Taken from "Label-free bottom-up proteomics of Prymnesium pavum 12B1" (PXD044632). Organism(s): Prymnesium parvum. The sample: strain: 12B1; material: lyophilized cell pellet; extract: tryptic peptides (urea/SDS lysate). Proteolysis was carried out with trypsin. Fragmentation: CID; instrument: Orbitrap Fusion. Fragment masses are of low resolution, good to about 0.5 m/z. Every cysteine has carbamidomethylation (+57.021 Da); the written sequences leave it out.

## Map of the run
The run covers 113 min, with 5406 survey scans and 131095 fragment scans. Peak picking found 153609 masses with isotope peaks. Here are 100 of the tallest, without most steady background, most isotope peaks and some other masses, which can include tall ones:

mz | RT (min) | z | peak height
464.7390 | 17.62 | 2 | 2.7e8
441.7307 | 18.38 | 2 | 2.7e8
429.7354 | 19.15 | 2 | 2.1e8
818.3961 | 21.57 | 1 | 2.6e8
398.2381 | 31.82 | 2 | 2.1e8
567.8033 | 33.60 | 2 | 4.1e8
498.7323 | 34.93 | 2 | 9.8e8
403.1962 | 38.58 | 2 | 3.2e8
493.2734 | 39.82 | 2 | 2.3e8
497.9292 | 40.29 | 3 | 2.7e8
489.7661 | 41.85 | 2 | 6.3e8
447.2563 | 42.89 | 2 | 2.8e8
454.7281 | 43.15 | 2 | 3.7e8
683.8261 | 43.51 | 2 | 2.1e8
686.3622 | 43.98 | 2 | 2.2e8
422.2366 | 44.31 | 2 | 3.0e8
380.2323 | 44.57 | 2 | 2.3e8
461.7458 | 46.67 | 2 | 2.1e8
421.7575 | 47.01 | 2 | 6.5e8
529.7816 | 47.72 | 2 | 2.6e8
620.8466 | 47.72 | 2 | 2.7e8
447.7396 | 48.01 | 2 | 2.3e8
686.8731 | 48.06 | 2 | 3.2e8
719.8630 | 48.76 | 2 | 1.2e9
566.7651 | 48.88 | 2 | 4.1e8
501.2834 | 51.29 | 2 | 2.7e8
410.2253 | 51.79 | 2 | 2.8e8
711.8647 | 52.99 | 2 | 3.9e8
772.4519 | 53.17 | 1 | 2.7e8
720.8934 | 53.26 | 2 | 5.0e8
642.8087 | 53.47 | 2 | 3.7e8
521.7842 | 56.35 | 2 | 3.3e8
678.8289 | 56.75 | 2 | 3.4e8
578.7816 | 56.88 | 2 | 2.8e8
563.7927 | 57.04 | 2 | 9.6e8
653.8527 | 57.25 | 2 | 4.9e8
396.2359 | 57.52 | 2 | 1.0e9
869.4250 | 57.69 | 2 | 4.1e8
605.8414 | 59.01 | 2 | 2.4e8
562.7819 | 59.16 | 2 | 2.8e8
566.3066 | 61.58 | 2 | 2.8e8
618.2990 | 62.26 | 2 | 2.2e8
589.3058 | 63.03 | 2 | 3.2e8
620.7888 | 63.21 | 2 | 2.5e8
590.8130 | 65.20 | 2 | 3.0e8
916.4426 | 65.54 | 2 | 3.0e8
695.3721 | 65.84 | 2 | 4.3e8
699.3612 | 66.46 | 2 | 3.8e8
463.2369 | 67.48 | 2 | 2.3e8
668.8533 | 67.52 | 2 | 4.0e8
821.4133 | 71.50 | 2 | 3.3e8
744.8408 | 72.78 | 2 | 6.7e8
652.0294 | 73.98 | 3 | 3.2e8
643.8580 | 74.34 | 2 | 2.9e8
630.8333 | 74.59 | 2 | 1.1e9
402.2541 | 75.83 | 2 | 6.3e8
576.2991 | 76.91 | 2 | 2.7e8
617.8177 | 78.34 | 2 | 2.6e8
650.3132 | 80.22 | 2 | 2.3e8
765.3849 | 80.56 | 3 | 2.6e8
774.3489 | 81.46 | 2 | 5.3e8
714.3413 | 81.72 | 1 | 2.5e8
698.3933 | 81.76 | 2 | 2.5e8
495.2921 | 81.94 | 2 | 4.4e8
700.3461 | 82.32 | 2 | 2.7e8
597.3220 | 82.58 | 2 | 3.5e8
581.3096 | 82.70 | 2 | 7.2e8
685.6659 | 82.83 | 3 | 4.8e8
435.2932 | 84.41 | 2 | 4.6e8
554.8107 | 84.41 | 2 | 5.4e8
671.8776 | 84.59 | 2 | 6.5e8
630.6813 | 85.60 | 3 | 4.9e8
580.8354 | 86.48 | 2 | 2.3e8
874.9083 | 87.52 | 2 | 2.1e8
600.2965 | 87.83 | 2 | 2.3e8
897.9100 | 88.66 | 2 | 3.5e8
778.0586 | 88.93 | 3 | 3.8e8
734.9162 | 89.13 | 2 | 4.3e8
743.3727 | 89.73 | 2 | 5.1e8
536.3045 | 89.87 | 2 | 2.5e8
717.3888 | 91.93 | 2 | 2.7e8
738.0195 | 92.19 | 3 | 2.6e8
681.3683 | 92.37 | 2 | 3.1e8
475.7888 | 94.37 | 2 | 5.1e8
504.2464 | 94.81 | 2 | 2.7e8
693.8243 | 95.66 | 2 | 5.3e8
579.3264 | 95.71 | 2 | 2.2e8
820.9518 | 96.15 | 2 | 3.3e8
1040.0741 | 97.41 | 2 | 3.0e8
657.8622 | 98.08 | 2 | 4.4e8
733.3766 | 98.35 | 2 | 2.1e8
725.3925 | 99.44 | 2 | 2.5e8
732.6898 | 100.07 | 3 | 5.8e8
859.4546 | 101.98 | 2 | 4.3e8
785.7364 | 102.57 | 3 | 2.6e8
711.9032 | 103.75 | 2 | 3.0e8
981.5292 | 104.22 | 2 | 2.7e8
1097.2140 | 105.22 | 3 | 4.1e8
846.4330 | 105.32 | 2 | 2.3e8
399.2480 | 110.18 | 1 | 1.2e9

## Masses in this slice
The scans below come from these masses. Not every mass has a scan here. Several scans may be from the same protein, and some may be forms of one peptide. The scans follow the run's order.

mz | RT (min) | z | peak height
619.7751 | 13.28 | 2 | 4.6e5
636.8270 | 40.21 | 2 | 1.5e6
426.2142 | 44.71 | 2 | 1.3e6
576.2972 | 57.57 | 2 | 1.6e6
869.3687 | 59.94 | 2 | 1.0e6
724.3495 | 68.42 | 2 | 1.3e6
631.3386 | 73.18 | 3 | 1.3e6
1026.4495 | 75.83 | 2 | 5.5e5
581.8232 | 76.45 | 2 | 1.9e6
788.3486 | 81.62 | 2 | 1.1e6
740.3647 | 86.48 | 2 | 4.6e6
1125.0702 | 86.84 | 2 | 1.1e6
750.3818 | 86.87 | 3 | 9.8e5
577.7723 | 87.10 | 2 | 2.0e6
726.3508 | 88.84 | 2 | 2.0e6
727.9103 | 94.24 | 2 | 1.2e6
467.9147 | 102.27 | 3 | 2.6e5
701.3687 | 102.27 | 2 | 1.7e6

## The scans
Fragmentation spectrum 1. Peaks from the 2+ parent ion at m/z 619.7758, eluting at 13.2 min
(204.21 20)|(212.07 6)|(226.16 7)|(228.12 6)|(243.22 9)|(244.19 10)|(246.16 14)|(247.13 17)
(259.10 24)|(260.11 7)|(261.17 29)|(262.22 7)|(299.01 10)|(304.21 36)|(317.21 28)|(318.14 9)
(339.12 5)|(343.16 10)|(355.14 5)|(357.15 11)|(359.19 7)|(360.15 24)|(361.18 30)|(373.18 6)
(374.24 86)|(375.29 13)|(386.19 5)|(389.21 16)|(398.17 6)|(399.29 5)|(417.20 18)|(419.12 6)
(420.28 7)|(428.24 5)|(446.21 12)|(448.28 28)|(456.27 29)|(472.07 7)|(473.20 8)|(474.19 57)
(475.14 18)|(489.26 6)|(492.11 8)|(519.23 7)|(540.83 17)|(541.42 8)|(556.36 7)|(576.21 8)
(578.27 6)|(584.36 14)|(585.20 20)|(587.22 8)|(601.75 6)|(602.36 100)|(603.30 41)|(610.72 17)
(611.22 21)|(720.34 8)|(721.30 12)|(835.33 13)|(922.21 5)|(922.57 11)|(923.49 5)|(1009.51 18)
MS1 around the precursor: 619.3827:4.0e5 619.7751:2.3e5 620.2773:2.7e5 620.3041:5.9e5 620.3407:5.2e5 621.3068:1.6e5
Top candidate: ASASSDSDSLNGK (very strong, 99%)
Annotation:
204.21 y2
720.34 y7
835.33 y8
922.57 y9
1009.51 y10
540.83 y11++
584.36 y12++
317.21 b4
519.23 b6
721.30 b8
212.07 b3-H2O
386.19 b5-H2O
578.27 a7
610.72 prec-H2O++
923.49 y9 13C

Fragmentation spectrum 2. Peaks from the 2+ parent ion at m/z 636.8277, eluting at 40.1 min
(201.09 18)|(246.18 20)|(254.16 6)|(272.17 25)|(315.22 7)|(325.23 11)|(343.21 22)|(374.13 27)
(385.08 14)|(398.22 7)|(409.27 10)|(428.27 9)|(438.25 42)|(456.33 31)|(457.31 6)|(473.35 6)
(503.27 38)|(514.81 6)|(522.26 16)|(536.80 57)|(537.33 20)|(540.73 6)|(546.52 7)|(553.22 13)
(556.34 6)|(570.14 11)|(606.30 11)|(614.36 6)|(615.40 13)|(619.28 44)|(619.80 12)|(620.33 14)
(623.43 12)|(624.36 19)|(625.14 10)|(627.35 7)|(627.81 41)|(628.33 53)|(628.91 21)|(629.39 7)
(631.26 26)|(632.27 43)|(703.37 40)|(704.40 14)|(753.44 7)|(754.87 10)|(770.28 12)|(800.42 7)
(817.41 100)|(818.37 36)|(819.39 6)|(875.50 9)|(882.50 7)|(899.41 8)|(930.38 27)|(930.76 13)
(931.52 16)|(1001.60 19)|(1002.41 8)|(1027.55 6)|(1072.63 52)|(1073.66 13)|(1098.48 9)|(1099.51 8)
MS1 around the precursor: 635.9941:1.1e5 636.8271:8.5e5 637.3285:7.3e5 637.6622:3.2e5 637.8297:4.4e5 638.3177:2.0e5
Top candidate: TVAALNAEEQAR (very strong, 99%)
Annotation:
246.18 y2
374.13 y3
503.27 y4
632.27 y5
703.37 y6
817.41 y7
409.27 y7++
930.38 y8
1001.60 y9
1072.63 y10
536.80 y10++
201.09 b2
272.17 b3
343.21 b4
456.33 b5
770.28 b8
899.41 b9
1027.55 b10
1098.48 b11
614.36 y5-H2O
800.42 y7-NH3
254.16 b3-H2O
325.23 b4-H2O
438.25 b5-H2O
553.22 b6-NH3
623.43 b7-H2O
624.36 b7-NH3
753.44 b8-NH3
882.50 b9-NH3
315.22 a4
428.27 a5
627.81 prec-H2O++
457.31 b5 13C
704.40 y6 13C
818.37 y7 13C
1002.41 y9 13C
1073.66 y10 13C
1099.51 b11 13C

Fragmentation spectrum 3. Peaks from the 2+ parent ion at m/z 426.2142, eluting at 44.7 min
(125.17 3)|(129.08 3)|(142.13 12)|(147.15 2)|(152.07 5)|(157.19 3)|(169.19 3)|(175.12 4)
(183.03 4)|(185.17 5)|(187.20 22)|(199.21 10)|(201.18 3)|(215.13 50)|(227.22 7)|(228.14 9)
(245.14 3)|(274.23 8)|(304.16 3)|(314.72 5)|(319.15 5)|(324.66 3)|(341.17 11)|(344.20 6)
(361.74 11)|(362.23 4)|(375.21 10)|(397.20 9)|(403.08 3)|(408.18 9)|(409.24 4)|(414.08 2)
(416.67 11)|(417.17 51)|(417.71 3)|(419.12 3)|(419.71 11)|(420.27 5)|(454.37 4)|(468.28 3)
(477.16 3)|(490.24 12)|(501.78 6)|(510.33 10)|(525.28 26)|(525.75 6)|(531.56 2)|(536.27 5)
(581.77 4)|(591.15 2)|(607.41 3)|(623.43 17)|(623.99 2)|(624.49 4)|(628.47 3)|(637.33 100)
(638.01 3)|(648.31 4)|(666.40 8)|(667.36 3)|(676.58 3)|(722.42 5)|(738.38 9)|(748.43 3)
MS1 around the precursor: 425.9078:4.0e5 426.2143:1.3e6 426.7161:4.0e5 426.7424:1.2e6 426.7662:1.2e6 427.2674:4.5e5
Top candidate: LTFDAER (very strong, 99%)
Annotation:
175.12 y1
304.16 y2
375.21 y3
490.24 y4
637.33 y5
738.38 y6
215.13 b2
362.23 b3
477.16 b4
344.20 b3-H2O
187.20 a2
417.17 prec-H2O++

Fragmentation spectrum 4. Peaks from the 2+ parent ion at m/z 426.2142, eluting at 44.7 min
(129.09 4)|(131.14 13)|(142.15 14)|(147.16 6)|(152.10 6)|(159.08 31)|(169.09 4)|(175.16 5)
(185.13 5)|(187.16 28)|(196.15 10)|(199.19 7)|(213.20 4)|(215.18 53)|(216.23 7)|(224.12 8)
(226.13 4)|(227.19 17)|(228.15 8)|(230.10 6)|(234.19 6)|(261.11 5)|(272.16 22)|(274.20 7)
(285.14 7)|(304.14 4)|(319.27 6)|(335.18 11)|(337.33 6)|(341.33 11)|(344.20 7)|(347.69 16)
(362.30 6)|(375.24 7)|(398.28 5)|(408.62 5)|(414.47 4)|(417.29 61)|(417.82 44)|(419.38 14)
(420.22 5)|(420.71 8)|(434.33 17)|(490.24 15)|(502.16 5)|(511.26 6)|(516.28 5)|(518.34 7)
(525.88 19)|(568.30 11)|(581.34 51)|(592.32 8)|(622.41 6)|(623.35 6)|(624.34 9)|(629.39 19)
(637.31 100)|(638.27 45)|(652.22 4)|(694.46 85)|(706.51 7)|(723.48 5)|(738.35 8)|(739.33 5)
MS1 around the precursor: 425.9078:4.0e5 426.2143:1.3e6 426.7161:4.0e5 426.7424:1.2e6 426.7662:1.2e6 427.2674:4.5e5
Same precursor as scan 3 and at about the same time. Recurring here: scan 3's b2, b3, y1, y2, y3, y4, y5 and y6.
Top candidate: LTFDAER (very strong, 99%)
Annotation:
175.16 y1
304.14 y2
375.24 y3
490.24 y4
637.31 y5
738.35 y6
215.18 b2
362.30 b3
344.20 b3-H2O
187.16 a2
417.29 prec-H2O++
638.27 y5 13C

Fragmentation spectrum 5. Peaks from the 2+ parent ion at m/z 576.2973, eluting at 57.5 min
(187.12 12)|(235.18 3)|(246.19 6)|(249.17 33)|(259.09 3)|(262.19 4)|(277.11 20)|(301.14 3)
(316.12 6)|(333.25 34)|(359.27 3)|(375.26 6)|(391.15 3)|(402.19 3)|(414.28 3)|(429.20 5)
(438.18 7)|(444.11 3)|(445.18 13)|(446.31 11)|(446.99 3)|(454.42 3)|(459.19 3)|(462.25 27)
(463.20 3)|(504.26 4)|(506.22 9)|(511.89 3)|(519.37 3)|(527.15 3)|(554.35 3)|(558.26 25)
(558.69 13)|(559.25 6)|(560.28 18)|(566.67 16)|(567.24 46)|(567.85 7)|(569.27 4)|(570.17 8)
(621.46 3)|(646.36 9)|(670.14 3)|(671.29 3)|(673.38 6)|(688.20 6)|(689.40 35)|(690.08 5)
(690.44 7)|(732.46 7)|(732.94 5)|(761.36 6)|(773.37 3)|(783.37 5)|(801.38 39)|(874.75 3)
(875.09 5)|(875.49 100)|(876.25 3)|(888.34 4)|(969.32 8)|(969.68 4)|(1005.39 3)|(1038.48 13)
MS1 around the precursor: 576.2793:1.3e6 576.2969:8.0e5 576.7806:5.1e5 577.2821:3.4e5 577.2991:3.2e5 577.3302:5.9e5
Top candidate: IYNDAISIDK (very strong, 99%)
Annotation:
262.19 y2
375.26 y3
462.25 y4
646.36 y6
761.36 y7
875.49 y8
438.18 y8++
1038.48 y9
277.11 b2
391.15 b3
506.22 b4
1005.39 b9
445.18 y4-NH3
558.26 y5-NH3
259.09 b2-H2O
560.28 b5-NH3
673.38 b6-NH3
249.17 a2
567.24 prec-H2O++
463.20 y4 13C

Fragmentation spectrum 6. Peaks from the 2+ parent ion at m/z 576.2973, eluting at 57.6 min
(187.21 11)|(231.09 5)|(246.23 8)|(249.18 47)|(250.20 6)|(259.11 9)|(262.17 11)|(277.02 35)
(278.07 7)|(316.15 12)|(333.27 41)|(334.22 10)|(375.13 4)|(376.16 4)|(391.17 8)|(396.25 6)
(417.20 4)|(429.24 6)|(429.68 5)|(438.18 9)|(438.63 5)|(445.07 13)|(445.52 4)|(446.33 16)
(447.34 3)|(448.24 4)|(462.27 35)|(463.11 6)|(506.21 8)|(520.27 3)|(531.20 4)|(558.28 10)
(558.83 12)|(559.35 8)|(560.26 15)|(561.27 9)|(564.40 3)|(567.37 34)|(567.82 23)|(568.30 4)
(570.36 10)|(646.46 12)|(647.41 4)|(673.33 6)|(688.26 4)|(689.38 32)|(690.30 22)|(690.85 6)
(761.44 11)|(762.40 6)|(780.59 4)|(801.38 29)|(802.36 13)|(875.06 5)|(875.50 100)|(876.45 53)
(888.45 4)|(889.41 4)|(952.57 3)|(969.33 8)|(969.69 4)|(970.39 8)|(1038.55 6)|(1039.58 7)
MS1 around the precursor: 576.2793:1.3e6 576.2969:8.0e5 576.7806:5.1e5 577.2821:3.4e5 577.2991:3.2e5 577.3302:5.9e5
The same precursor as scan 5 and at about the same time. The peaks in common include scan 5's y2, y3, y4, y6, y7, y8, y8++ and y9.
Top candidate: IYNDAISIDK (very strong, 99%)
Annotation:
262.17 y2
375.13 y3
462.27 y4
646.46 y6
761.44 y7
875.50 y8
438.18 y8++
1038.55 y9
277.02 b2
391.17 b3
506.21 b4
558.28 y5-NH3
259.11 b2-H2O
560.26 b5-NH3
673.33 b6-NH3
249.18 a2
567.37 prec-H2O++
463.11 y4 13C
647.41 y6 13C
762.40 y7 13C
876.45 y8 13C

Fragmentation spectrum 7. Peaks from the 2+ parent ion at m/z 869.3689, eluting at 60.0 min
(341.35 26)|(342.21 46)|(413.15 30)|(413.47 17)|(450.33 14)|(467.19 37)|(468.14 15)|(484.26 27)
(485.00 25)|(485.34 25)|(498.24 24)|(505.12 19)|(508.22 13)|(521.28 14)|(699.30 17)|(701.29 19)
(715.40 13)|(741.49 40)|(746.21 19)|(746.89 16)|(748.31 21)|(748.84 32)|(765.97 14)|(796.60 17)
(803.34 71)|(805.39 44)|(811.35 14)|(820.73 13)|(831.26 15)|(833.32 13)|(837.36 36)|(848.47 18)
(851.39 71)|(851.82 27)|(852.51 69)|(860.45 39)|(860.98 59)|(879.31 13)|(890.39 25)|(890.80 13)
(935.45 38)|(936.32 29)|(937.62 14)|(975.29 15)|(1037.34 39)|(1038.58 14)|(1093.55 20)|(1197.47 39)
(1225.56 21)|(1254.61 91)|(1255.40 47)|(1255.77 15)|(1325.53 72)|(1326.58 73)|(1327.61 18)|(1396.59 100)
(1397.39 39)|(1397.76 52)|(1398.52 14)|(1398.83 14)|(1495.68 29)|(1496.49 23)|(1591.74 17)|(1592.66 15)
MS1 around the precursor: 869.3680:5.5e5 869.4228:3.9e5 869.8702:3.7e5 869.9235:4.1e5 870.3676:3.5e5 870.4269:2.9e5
Top candidate: NQVAAGCFSGTM[Oxidation]M[Oxidation]GFK (very strong, 99%)
Annotation:
498.24 y4
746.21 y6
803.34 y7
890.39 y8
1037.34 y9
1197.47 y10
1254.61 y11
1325.53 y12
1396.59 y13
1495.68 y14
748.31 y14++
342.21 b3
413.15 b4
484.26 b5
701.29 b7
848.47 b8
935.45 b9
1093.55 b11
1591.74 b15
467.19 b5-NH3
831.26 b8-NH3
860.45 prec-H2O++
468.14 b5-NH3 13C
936.32 b9 13C
1326.58 y12 13C
1397.39 y13 13C
1496.49 y14 13C
1592.66 b15 13C

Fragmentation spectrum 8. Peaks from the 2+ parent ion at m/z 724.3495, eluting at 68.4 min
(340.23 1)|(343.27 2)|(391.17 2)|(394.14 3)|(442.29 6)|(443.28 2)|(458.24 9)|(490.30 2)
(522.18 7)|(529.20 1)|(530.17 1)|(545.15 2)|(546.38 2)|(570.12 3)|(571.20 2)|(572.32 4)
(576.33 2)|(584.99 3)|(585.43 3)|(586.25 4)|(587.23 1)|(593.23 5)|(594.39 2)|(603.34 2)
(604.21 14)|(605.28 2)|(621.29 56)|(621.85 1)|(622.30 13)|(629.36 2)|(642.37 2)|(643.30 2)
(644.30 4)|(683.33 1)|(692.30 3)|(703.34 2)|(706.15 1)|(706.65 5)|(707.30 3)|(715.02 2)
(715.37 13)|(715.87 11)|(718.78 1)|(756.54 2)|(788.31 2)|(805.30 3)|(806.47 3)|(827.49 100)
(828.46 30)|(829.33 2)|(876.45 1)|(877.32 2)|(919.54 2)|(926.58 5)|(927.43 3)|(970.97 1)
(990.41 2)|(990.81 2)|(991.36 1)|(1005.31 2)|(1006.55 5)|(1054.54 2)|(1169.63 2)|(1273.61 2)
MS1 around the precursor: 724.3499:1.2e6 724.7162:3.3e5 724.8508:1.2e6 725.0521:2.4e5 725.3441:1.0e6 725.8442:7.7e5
Top candidate: MFDQVPTGNPVSR (very strong, 99%)
Annotation:
458.24 y4
572.32 y5
629.36 y6
827.49 y8
926.58 y9
585.43 y11++
394.14 b3
522.18 b4
621.29 b5
990.41 b9
1273.61 b12
343.27 y3-H2O
603.34 b5-H2O
604.21 b5-NH3
593.23 a5
715.37 prec-H2O++
605.28 b5-NH3 13C
828.46 y8 13C
927.43 y9 13C

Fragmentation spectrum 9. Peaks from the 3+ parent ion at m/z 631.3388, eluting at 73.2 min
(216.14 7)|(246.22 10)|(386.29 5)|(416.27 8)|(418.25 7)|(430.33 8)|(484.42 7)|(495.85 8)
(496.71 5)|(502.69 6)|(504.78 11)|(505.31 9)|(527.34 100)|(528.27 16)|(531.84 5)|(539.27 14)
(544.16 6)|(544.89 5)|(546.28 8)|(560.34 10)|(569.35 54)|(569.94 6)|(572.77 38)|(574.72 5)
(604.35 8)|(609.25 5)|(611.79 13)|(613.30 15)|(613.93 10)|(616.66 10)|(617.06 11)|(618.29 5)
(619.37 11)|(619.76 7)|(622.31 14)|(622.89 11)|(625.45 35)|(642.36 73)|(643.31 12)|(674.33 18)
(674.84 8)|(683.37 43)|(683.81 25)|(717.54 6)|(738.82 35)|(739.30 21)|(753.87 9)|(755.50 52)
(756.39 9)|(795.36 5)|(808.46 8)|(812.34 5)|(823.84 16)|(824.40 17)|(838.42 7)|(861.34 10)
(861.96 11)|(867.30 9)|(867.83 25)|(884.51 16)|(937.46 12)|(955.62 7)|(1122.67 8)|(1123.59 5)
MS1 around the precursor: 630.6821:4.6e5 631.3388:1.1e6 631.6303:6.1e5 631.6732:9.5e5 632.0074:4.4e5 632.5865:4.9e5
Top candidate: VASKPPEVEAELDPALAR (very strong, 99%)
Annotation:
246.22 y2
430.33 y4
527.34 y5
642.36 y6
755.50 y7
884.51 y8
955.62 y9
753.87 y14++
861.34 y16++
386.29 b4
808.46 b8
937.46 b9
504.78 b10++
569.35 b11++
683.37 b13++
824.40 b16++
495.85 b10-H2O++
560.34 b11-H2O++
617.06 b12-H2O++
674.33 b13-H2O++
625.45 prec-H2O+++
528.27 y5 13C
643.31 y6 13C
756.39 y7 13C

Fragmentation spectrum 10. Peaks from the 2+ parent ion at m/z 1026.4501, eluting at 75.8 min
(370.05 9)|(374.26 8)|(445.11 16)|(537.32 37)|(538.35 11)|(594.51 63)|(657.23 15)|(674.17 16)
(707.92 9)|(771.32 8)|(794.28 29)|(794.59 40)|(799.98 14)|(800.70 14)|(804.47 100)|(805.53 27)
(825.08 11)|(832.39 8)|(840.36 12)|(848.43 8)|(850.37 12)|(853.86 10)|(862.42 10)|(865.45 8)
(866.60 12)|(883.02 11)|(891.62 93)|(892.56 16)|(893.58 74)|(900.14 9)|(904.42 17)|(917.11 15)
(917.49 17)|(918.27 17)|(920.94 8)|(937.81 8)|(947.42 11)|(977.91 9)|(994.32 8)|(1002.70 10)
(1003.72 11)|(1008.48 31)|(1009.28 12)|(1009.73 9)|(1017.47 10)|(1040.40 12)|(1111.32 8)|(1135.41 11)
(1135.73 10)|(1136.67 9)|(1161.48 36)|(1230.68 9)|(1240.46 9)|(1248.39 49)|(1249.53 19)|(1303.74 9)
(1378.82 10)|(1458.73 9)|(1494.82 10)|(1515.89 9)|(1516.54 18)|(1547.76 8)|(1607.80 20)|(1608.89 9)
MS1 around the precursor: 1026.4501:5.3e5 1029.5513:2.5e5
Top candidate: [Acetyl]-SDEANDNEDESPLGPPPVK (very strong, 99%)
Annotation:
537.32 y5
594.51 y6
804.47 y8
891.62 y9
1135.41 y11
1378.82 y13
1607.80 y15
904.42 y17++
374.26 b3
445.11 b4
674.17 b6
917.49 b8
1161.48 b10
1248.39 b11
657.23 b6-NH3
771.32 b7-NH3
900.14 b8-NH3
1017.47 prec-H2O++
538.35 y5 13C
805.53 y8 13C
892.56 y9 13C
1249.53 b11 13C
1608.89 y15 13C

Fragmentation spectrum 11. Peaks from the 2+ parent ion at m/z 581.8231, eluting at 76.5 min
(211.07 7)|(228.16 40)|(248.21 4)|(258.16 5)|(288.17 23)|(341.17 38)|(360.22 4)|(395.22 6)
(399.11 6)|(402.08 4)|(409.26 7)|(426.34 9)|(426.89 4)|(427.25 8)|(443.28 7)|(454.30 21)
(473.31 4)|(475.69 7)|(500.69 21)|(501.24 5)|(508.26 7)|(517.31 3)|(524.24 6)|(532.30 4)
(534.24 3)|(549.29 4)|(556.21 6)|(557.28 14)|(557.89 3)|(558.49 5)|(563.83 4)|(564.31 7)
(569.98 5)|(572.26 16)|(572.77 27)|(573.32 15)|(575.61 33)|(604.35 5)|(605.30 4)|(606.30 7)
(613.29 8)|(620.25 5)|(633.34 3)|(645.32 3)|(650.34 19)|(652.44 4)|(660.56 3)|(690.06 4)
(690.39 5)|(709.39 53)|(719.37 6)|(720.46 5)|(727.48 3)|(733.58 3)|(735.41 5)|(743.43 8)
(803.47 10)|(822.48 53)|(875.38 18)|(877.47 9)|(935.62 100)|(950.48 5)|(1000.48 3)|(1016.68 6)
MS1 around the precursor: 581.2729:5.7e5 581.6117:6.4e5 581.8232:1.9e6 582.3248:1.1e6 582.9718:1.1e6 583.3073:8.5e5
Top candidate: VQLLGQEFTK (very strong, 99%)
Annotation:
248.21 y2
395.22 y3
524.24 y4
652.44 y5
709.39 y6
822.48 y7
935.62 y8
532.30 y9++
228.16 b2
341.17 b3
454.30 b4
1016.68 b9
211.07 b2-NH3
426.34 a4
572.77 prec-H2O++

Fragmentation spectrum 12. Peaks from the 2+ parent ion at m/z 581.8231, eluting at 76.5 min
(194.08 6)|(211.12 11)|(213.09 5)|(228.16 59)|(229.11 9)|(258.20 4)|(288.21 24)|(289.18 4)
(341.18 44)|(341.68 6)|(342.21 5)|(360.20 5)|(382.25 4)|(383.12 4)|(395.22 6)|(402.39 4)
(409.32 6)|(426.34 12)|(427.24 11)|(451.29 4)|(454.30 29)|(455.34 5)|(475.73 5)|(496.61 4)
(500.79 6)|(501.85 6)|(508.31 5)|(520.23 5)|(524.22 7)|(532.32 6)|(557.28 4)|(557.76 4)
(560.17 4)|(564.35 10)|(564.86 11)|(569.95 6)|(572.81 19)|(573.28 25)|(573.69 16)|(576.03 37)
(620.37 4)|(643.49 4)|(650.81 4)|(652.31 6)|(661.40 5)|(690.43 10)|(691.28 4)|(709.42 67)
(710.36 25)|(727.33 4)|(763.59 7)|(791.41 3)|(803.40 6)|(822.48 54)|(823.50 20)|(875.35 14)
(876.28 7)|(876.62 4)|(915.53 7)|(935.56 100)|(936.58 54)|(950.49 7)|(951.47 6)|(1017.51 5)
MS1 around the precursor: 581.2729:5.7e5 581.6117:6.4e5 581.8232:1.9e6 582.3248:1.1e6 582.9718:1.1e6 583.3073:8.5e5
The same precursor as scan 11 and at about the same time. Recurring here: scan 11's b4, y3, y4, y5, y6, y7, y8 and y9++.
Top candidate: VQLLGQEFTK (very strong, 99%)
Annotation:
395.22 y3
524.22 y4
652.31 y5
709.42 y6
822.48 y7
935.56 y8
532.32 y9++
228.16 b2
341.18 b3
454.30 b4
915.53 b8
211.12 b2-NH3
426.34 a4
572.81 prec-H2O++
455.34 b4 13C
710.36 y6 13C
823.50 y7 13C
936.58 y8 13C

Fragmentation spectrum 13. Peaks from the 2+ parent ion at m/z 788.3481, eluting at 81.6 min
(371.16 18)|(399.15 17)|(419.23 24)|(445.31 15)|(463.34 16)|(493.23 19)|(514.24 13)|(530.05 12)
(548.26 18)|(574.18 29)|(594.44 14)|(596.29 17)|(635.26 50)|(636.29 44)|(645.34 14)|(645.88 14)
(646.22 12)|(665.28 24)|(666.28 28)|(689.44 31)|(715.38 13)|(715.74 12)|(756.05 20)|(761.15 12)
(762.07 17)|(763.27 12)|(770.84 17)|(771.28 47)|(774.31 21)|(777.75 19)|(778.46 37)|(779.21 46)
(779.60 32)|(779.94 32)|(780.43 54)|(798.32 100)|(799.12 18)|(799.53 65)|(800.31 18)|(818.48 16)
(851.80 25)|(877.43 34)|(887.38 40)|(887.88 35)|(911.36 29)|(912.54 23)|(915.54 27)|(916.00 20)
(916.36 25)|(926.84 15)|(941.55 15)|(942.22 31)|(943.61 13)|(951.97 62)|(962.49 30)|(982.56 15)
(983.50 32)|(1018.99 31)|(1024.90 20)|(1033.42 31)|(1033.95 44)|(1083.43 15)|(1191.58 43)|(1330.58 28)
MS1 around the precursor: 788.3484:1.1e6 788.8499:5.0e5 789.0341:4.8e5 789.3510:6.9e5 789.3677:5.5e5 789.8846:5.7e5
Top candidate: FVTDMAIYSDEER (very strong, 99%)
Annotation:
548.26 y4
635.26 y5
798.32 y6
911.36 y7
982.56 y8
463.34 b4
594.44 b5
665.28 b6
778.46 b7
941.55 b8
445.31 b4-H2O
779.21 prec-H2O++

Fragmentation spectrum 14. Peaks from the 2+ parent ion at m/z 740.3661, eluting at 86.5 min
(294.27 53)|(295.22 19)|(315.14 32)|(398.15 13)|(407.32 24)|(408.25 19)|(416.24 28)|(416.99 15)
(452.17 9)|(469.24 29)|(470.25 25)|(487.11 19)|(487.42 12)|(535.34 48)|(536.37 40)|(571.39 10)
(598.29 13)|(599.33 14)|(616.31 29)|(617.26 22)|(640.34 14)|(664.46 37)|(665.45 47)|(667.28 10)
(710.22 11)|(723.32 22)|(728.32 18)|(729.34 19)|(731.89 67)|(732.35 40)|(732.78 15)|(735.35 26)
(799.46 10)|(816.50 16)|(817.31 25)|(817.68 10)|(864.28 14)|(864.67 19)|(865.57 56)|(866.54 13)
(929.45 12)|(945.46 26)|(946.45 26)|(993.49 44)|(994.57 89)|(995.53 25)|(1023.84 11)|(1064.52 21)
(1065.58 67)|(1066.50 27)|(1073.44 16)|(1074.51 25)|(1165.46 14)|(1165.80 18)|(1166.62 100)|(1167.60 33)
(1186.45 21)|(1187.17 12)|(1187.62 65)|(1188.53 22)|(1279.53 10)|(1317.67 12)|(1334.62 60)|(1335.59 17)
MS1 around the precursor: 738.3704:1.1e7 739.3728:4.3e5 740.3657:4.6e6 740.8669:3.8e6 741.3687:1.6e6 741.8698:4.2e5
Top candidate: SNITAEEAEQIFK (very strong, 99%)
Annotation:
294.27 y2
407.32 y3
535.34 y4
664.46 y5
735.35 y6
993.49 y8
1064.52 y9
1165.46 y10
315.14 b3
416.24 b4
616.31 b6
816.50 b8
945.46 b9
1073.44 b10
1186.45 b11
398.15 b4-H2O
469.24 b5-H2O
598.29 b6-H2O
599.33 b6-NH3
728.32 b7-NH3
732.35 prec-NH3++

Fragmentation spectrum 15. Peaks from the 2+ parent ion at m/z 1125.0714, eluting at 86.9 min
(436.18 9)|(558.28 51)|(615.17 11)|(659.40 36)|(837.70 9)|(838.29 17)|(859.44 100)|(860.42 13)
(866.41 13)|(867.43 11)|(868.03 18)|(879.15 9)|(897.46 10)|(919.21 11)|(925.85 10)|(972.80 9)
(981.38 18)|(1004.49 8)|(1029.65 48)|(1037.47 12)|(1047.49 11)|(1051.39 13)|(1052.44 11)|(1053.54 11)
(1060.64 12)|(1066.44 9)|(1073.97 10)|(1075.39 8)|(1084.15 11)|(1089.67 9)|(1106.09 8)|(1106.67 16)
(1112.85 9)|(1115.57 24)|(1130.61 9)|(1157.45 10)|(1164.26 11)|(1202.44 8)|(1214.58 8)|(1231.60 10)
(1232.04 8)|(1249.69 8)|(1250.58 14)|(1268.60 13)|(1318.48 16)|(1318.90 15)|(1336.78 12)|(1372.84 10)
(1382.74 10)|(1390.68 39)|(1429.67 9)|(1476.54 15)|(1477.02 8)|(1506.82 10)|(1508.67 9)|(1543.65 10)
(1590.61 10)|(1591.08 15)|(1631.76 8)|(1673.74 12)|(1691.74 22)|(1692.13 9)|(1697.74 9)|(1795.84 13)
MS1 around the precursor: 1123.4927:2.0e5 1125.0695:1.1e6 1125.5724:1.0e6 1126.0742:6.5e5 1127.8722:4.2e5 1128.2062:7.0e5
Top candidate: LIVSNMDSASTTGISLTPASQR (very strong, 99%)
Annotation:
558.28 y5
659.40 y6
859.44 y8
1029.65 y10
1130.61 y11
1231.60 y12
1318.48 y13
1476.54 y15
919.21 y18++
1390.68 b14
1590.61 b16
1691.74 b17
1214.58 y12-NH3
1202.44 b12-H2O
1673.74 b17-H2O

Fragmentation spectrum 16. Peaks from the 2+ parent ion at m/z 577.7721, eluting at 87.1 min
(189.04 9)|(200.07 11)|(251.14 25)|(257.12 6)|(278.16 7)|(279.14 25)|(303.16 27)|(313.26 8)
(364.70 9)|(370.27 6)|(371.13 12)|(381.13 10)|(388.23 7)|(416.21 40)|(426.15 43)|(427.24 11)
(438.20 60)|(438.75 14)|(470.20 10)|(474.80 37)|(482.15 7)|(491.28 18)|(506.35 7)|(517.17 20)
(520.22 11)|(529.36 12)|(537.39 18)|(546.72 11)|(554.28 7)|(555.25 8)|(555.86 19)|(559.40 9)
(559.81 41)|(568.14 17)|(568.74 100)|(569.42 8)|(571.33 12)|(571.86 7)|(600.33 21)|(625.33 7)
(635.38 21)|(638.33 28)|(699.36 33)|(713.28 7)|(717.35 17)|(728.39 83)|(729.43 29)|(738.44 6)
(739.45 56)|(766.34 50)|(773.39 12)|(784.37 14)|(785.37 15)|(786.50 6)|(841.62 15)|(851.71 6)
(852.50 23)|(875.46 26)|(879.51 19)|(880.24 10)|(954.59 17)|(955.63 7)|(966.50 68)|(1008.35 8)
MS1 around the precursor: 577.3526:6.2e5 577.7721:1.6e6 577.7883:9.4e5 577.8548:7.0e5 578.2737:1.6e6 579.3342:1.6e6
Top candidate: TSSLMDEIMK (very strong, 99%)
Annotation:
278.16 y2
766.34 y6
879.51 y7
966.50 y8
189.04 b2
1008.35 b9
520.22 b5 or y4
635.38 y5 or b6
568.74 prec-H2O++

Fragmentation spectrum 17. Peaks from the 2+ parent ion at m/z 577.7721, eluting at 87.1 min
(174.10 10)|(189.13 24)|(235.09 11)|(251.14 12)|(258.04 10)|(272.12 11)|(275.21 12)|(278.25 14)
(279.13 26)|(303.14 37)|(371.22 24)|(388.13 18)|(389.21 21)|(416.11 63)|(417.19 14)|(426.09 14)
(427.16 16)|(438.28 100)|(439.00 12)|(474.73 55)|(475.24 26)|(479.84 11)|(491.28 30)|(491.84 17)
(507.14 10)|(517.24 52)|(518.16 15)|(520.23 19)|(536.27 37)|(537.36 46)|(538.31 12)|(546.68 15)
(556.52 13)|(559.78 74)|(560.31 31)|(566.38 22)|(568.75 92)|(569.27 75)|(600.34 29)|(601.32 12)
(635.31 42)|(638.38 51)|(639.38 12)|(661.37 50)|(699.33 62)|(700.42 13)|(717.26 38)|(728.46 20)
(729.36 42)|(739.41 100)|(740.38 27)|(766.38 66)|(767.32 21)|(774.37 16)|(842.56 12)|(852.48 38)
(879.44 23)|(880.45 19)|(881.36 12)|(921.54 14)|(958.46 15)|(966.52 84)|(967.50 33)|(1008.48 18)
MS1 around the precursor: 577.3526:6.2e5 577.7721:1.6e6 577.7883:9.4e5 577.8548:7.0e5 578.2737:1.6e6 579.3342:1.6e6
The same precursor as scan 16 and at about the same time. Recurring here: scan 16's b2, b9, y2, y6, y7 and y8.
Top candidate: TSSLMDEIMK (very strong, 99%)
Annotation:
278.25 y2
635.31 y5
766.38 y6
879.44 y7
966.52 y8
189.13 b2
389.21 b4
1008.48 b9
258.04 b3-H2O
371.22 b4-H2O
520.23 y4 or b5
568.75 prec-H2O++
767.32 y6 13C
967.50 y8 13C

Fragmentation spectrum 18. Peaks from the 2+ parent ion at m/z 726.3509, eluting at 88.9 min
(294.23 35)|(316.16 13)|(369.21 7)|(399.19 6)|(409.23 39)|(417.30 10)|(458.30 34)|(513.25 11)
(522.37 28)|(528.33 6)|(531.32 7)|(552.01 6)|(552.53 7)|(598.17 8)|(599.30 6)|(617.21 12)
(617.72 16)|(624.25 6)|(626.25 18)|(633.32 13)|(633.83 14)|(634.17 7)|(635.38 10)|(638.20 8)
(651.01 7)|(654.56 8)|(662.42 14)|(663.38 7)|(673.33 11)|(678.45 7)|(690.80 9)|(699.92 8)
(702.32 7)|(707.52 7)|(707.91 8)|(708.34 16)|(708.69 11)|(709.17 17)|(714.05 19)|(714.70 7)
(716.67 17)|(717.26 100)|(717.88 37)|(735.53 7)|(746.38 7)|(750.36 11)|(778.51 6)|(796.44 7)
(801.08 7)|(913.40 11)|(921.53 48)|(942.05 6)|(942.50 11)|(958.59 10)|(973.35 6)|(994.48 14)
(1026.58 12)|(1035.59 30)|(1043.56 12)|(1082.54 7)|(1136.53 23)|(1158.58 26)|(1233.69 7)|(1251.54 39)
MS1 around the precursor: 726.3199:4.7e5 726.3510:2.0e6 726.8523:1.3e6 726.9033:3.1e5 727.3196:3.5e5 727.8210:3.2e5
Top candidate: SLDTNGNDLLDFK (very strong, 99%)
Annotation:
294.23 y2
409.23 y3
522.37 y4
635.38 y5
750.36 y6
921.53 y8
1035.59 y9
1136.53 y10
1251.54 y11
626.25 y11++
316.16 b3
417.30 b4
531.32 b5
702.32 b7
1043.56 b10
1158.58 b11
1233.69 y11-H2O
399.19 b4-H2O
513.25 b5-H2O
913.40 b9-NH3
1026.58 b10-NH3
717.26 prec-H2O++

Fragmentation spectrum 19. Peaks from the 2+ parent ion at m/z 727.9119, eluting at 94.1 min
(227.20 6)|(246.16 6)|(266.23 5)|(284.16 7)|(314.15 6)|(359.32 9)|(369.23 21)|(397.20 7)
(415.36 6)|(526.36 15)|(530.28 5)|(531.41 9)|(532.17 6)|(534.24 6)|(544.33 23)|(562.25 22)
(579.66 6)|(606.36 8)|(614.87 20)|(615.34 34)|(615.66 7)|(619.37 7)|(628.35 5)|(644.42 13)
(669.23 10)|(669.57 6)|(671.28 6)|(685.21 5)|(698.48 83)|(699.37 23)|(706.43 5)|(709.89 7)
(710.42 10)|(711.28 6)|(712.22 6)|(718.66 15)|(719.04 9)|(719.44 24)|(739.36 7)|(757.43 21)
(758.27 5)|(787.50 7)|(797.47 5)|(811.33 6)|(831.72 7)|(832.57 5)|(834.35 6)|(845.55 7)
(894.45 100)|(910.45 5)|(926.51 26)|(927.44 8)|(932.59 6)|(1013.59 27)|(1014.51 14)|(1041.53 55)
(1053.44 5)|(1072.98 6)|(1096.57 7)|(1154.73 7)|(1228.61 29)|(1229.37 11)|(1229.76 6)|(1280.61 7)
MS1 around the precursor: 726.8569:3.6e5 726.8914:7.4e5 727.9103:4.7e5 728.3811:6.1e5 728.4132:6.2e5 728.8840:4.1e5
Top candidate: IISQSDLPELLAR (very strong, 99%)
Annotation:
246.16 y2
359.32 y3
698.48 y6
926.51 y8
1013.59 y9
1228.61 y11
614.87 y11++
227.20 b2
314.15 b3
644.42 b6
757.43 b7
1096.57 b10
1280.61 b12
739.36 b7-H2O
719.04 prec-H2O++
699.37 y6 13C
758.27 b7 13C
927.44 y8 13C
1014.51 y9 13C

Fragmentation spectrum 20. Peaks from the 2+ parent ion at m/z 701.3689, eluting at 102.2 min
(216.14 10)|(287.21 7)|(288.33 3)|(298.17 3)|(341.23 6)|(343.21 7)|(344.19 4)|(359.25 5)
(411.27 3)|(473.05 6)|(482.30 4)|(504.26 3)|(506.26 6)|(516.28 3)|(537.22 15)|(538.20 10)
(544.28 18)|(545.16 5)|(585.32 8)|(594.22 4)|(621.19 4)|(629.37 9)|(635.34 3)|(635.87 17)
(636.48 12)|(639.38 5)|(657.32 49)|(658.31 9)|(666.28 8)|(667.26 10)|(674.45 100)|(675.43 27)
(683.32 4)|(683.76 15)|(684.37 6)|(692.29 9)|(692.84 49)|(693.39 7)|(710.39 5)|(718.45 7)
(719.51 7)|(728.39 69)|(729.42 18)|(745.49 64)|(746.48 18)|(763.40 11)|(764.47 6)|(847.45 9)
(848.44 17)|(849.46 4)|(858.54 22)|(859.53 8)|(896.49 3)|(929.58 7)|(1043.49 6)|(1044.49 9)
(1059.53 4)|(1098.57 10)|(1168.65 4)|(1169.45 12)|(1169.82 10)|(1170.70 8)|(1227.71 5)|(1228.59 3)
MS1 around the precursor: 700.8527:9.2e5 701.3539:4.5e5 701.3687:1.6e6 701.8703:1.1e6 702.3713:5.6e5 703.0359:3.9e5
Top candidate: DVEEALAPAFAIR (very strong, 99%)
Annotation:
359.25 y3
506.26 y4
674.45 y6
745.49 y7
858.54 y8
929.58 y9
344.19 b3
544.28 b5
657.32 b6
728.39 b7
896.49 b9
1043.49 b10
1227.71 b12
341.23 y3-H2O
639.38 b6-H2O
710.39 b7-H2O
516.28 a5
629.37 a6
692.84 prec-H2O++
545.16 b5 13C
658.31 b6 13C
675.43 y6 13C
729.42 b7 13C
746.48 y7 13C
859.53 y8 13C
1228.59 b12 13C

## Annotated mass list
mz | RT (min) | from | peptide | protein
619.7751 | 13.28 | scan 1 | ASASSDSDSLNGK | CCR4-NOT transcription complex subunit 1 (A0AB34KCL7)
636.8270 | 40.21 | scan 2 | TVAALNAEEQAR | Uncharacterized protein (A0AB34K4G0)
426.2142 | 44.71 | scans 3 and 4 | LTFDAER | CCR4-NOT transcription complex subunit 1 (A0AB34KCL7)
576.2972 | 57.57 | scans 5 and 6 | IYNDAISIDK | CCR4-NOT transcription complex subunit 1 (A0AB34KCL7)
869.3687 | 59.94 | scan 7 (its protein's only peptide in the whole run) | NQVAAGCFSGTM[Oxidation]M[Oxidation]GFK | NADH dehydrogenase [ubiquinone] 1 alpha subcomplex subunit 11 (A0AB34JEA1) (rests on one peptide)
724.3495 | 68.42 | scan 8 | MFDQVPTGNPVSR | CCR4-NOT transcription complex subunit 1 (A0AB34KCL7)
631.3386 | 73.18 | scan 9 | VASKPPEVEAELDPALAR | CCR4-NOT transcription complex subunit 1 (A0AB34KCL7)
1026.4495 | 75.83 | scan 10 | [Acetyl]-SDEANDNEDESPLGPPPVK | EF-hand domain-containing protein (A0AB34JKY0)
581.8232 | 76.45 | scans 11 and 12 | VQLLGQEFTK | CCR4-NOT transcription complex subunit 1 (A0AB34KCL7)
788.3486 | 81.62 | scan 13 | FVTDMAIYSDEER | CCR4-NOT transcription complex subunit 1 (A0AB34KCL7)
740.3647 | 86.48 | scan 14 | SNITAEEAEQIFK | EF-hand domain-containing protein (A0AB34JKY0)
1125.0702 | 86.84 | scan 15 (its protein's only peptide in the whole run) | LIVSNMDSASTTGISLTPASQR | SAM domain-containing protein (A0AB34JCZ4) (rests on one peptide)
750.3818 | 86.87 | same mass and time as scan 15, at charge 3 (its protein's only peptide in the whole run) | LIVSNMDSASTTGISLTPASQR | SAM domain-containing protein (A0AB34JCZ4) (rests on one peptide)
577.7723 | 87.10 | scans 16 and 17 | TSSLMDEIMK | EF-hand domain-containing protein (A0AB34JKY0)
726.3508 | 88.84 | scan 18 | SLDTNGNDLLDFK | EF-hand domain-containing protein (A0AB34JKY0)
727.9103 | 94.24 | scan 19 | IISQSDLPELLAR | CCR4-NOT transcription complex subunit 1 (A0AB34KCL7)
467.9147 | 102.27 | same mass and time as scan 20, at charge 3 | DVEEALAPAFAIR | CCR4-NOT transcription complex subunit 1 (A0AB34KCL7)
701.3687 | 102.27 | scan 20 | DVEEALAPAFAIR | CCR4-NOT transcription complex subunit 1 (A0AB34KCL7)

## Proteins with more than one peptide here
- Scans 1, 3, 4, 5, 6, 8, 9, 11, 12, 13, 19 and 20: 9 peptides of CCR4-NOT transcription complex subunit 1 (AB1Y20_001101, A0AB34KCL7). These scans cover residues 74-83, 230-236, 647-659, 772-781, 1674-1686, 1935-1947, 1970-1982, 2086-2103 and 2162-2174 of its 2635 residues.
- Scans 10, 14, 16, 17 and 18: 4 peptides of EF-hand domain-containing protein (AB1Y20_021838, A0AB34JKY0). These scans cover residues 2-30 and 107-132 of its 144 residues.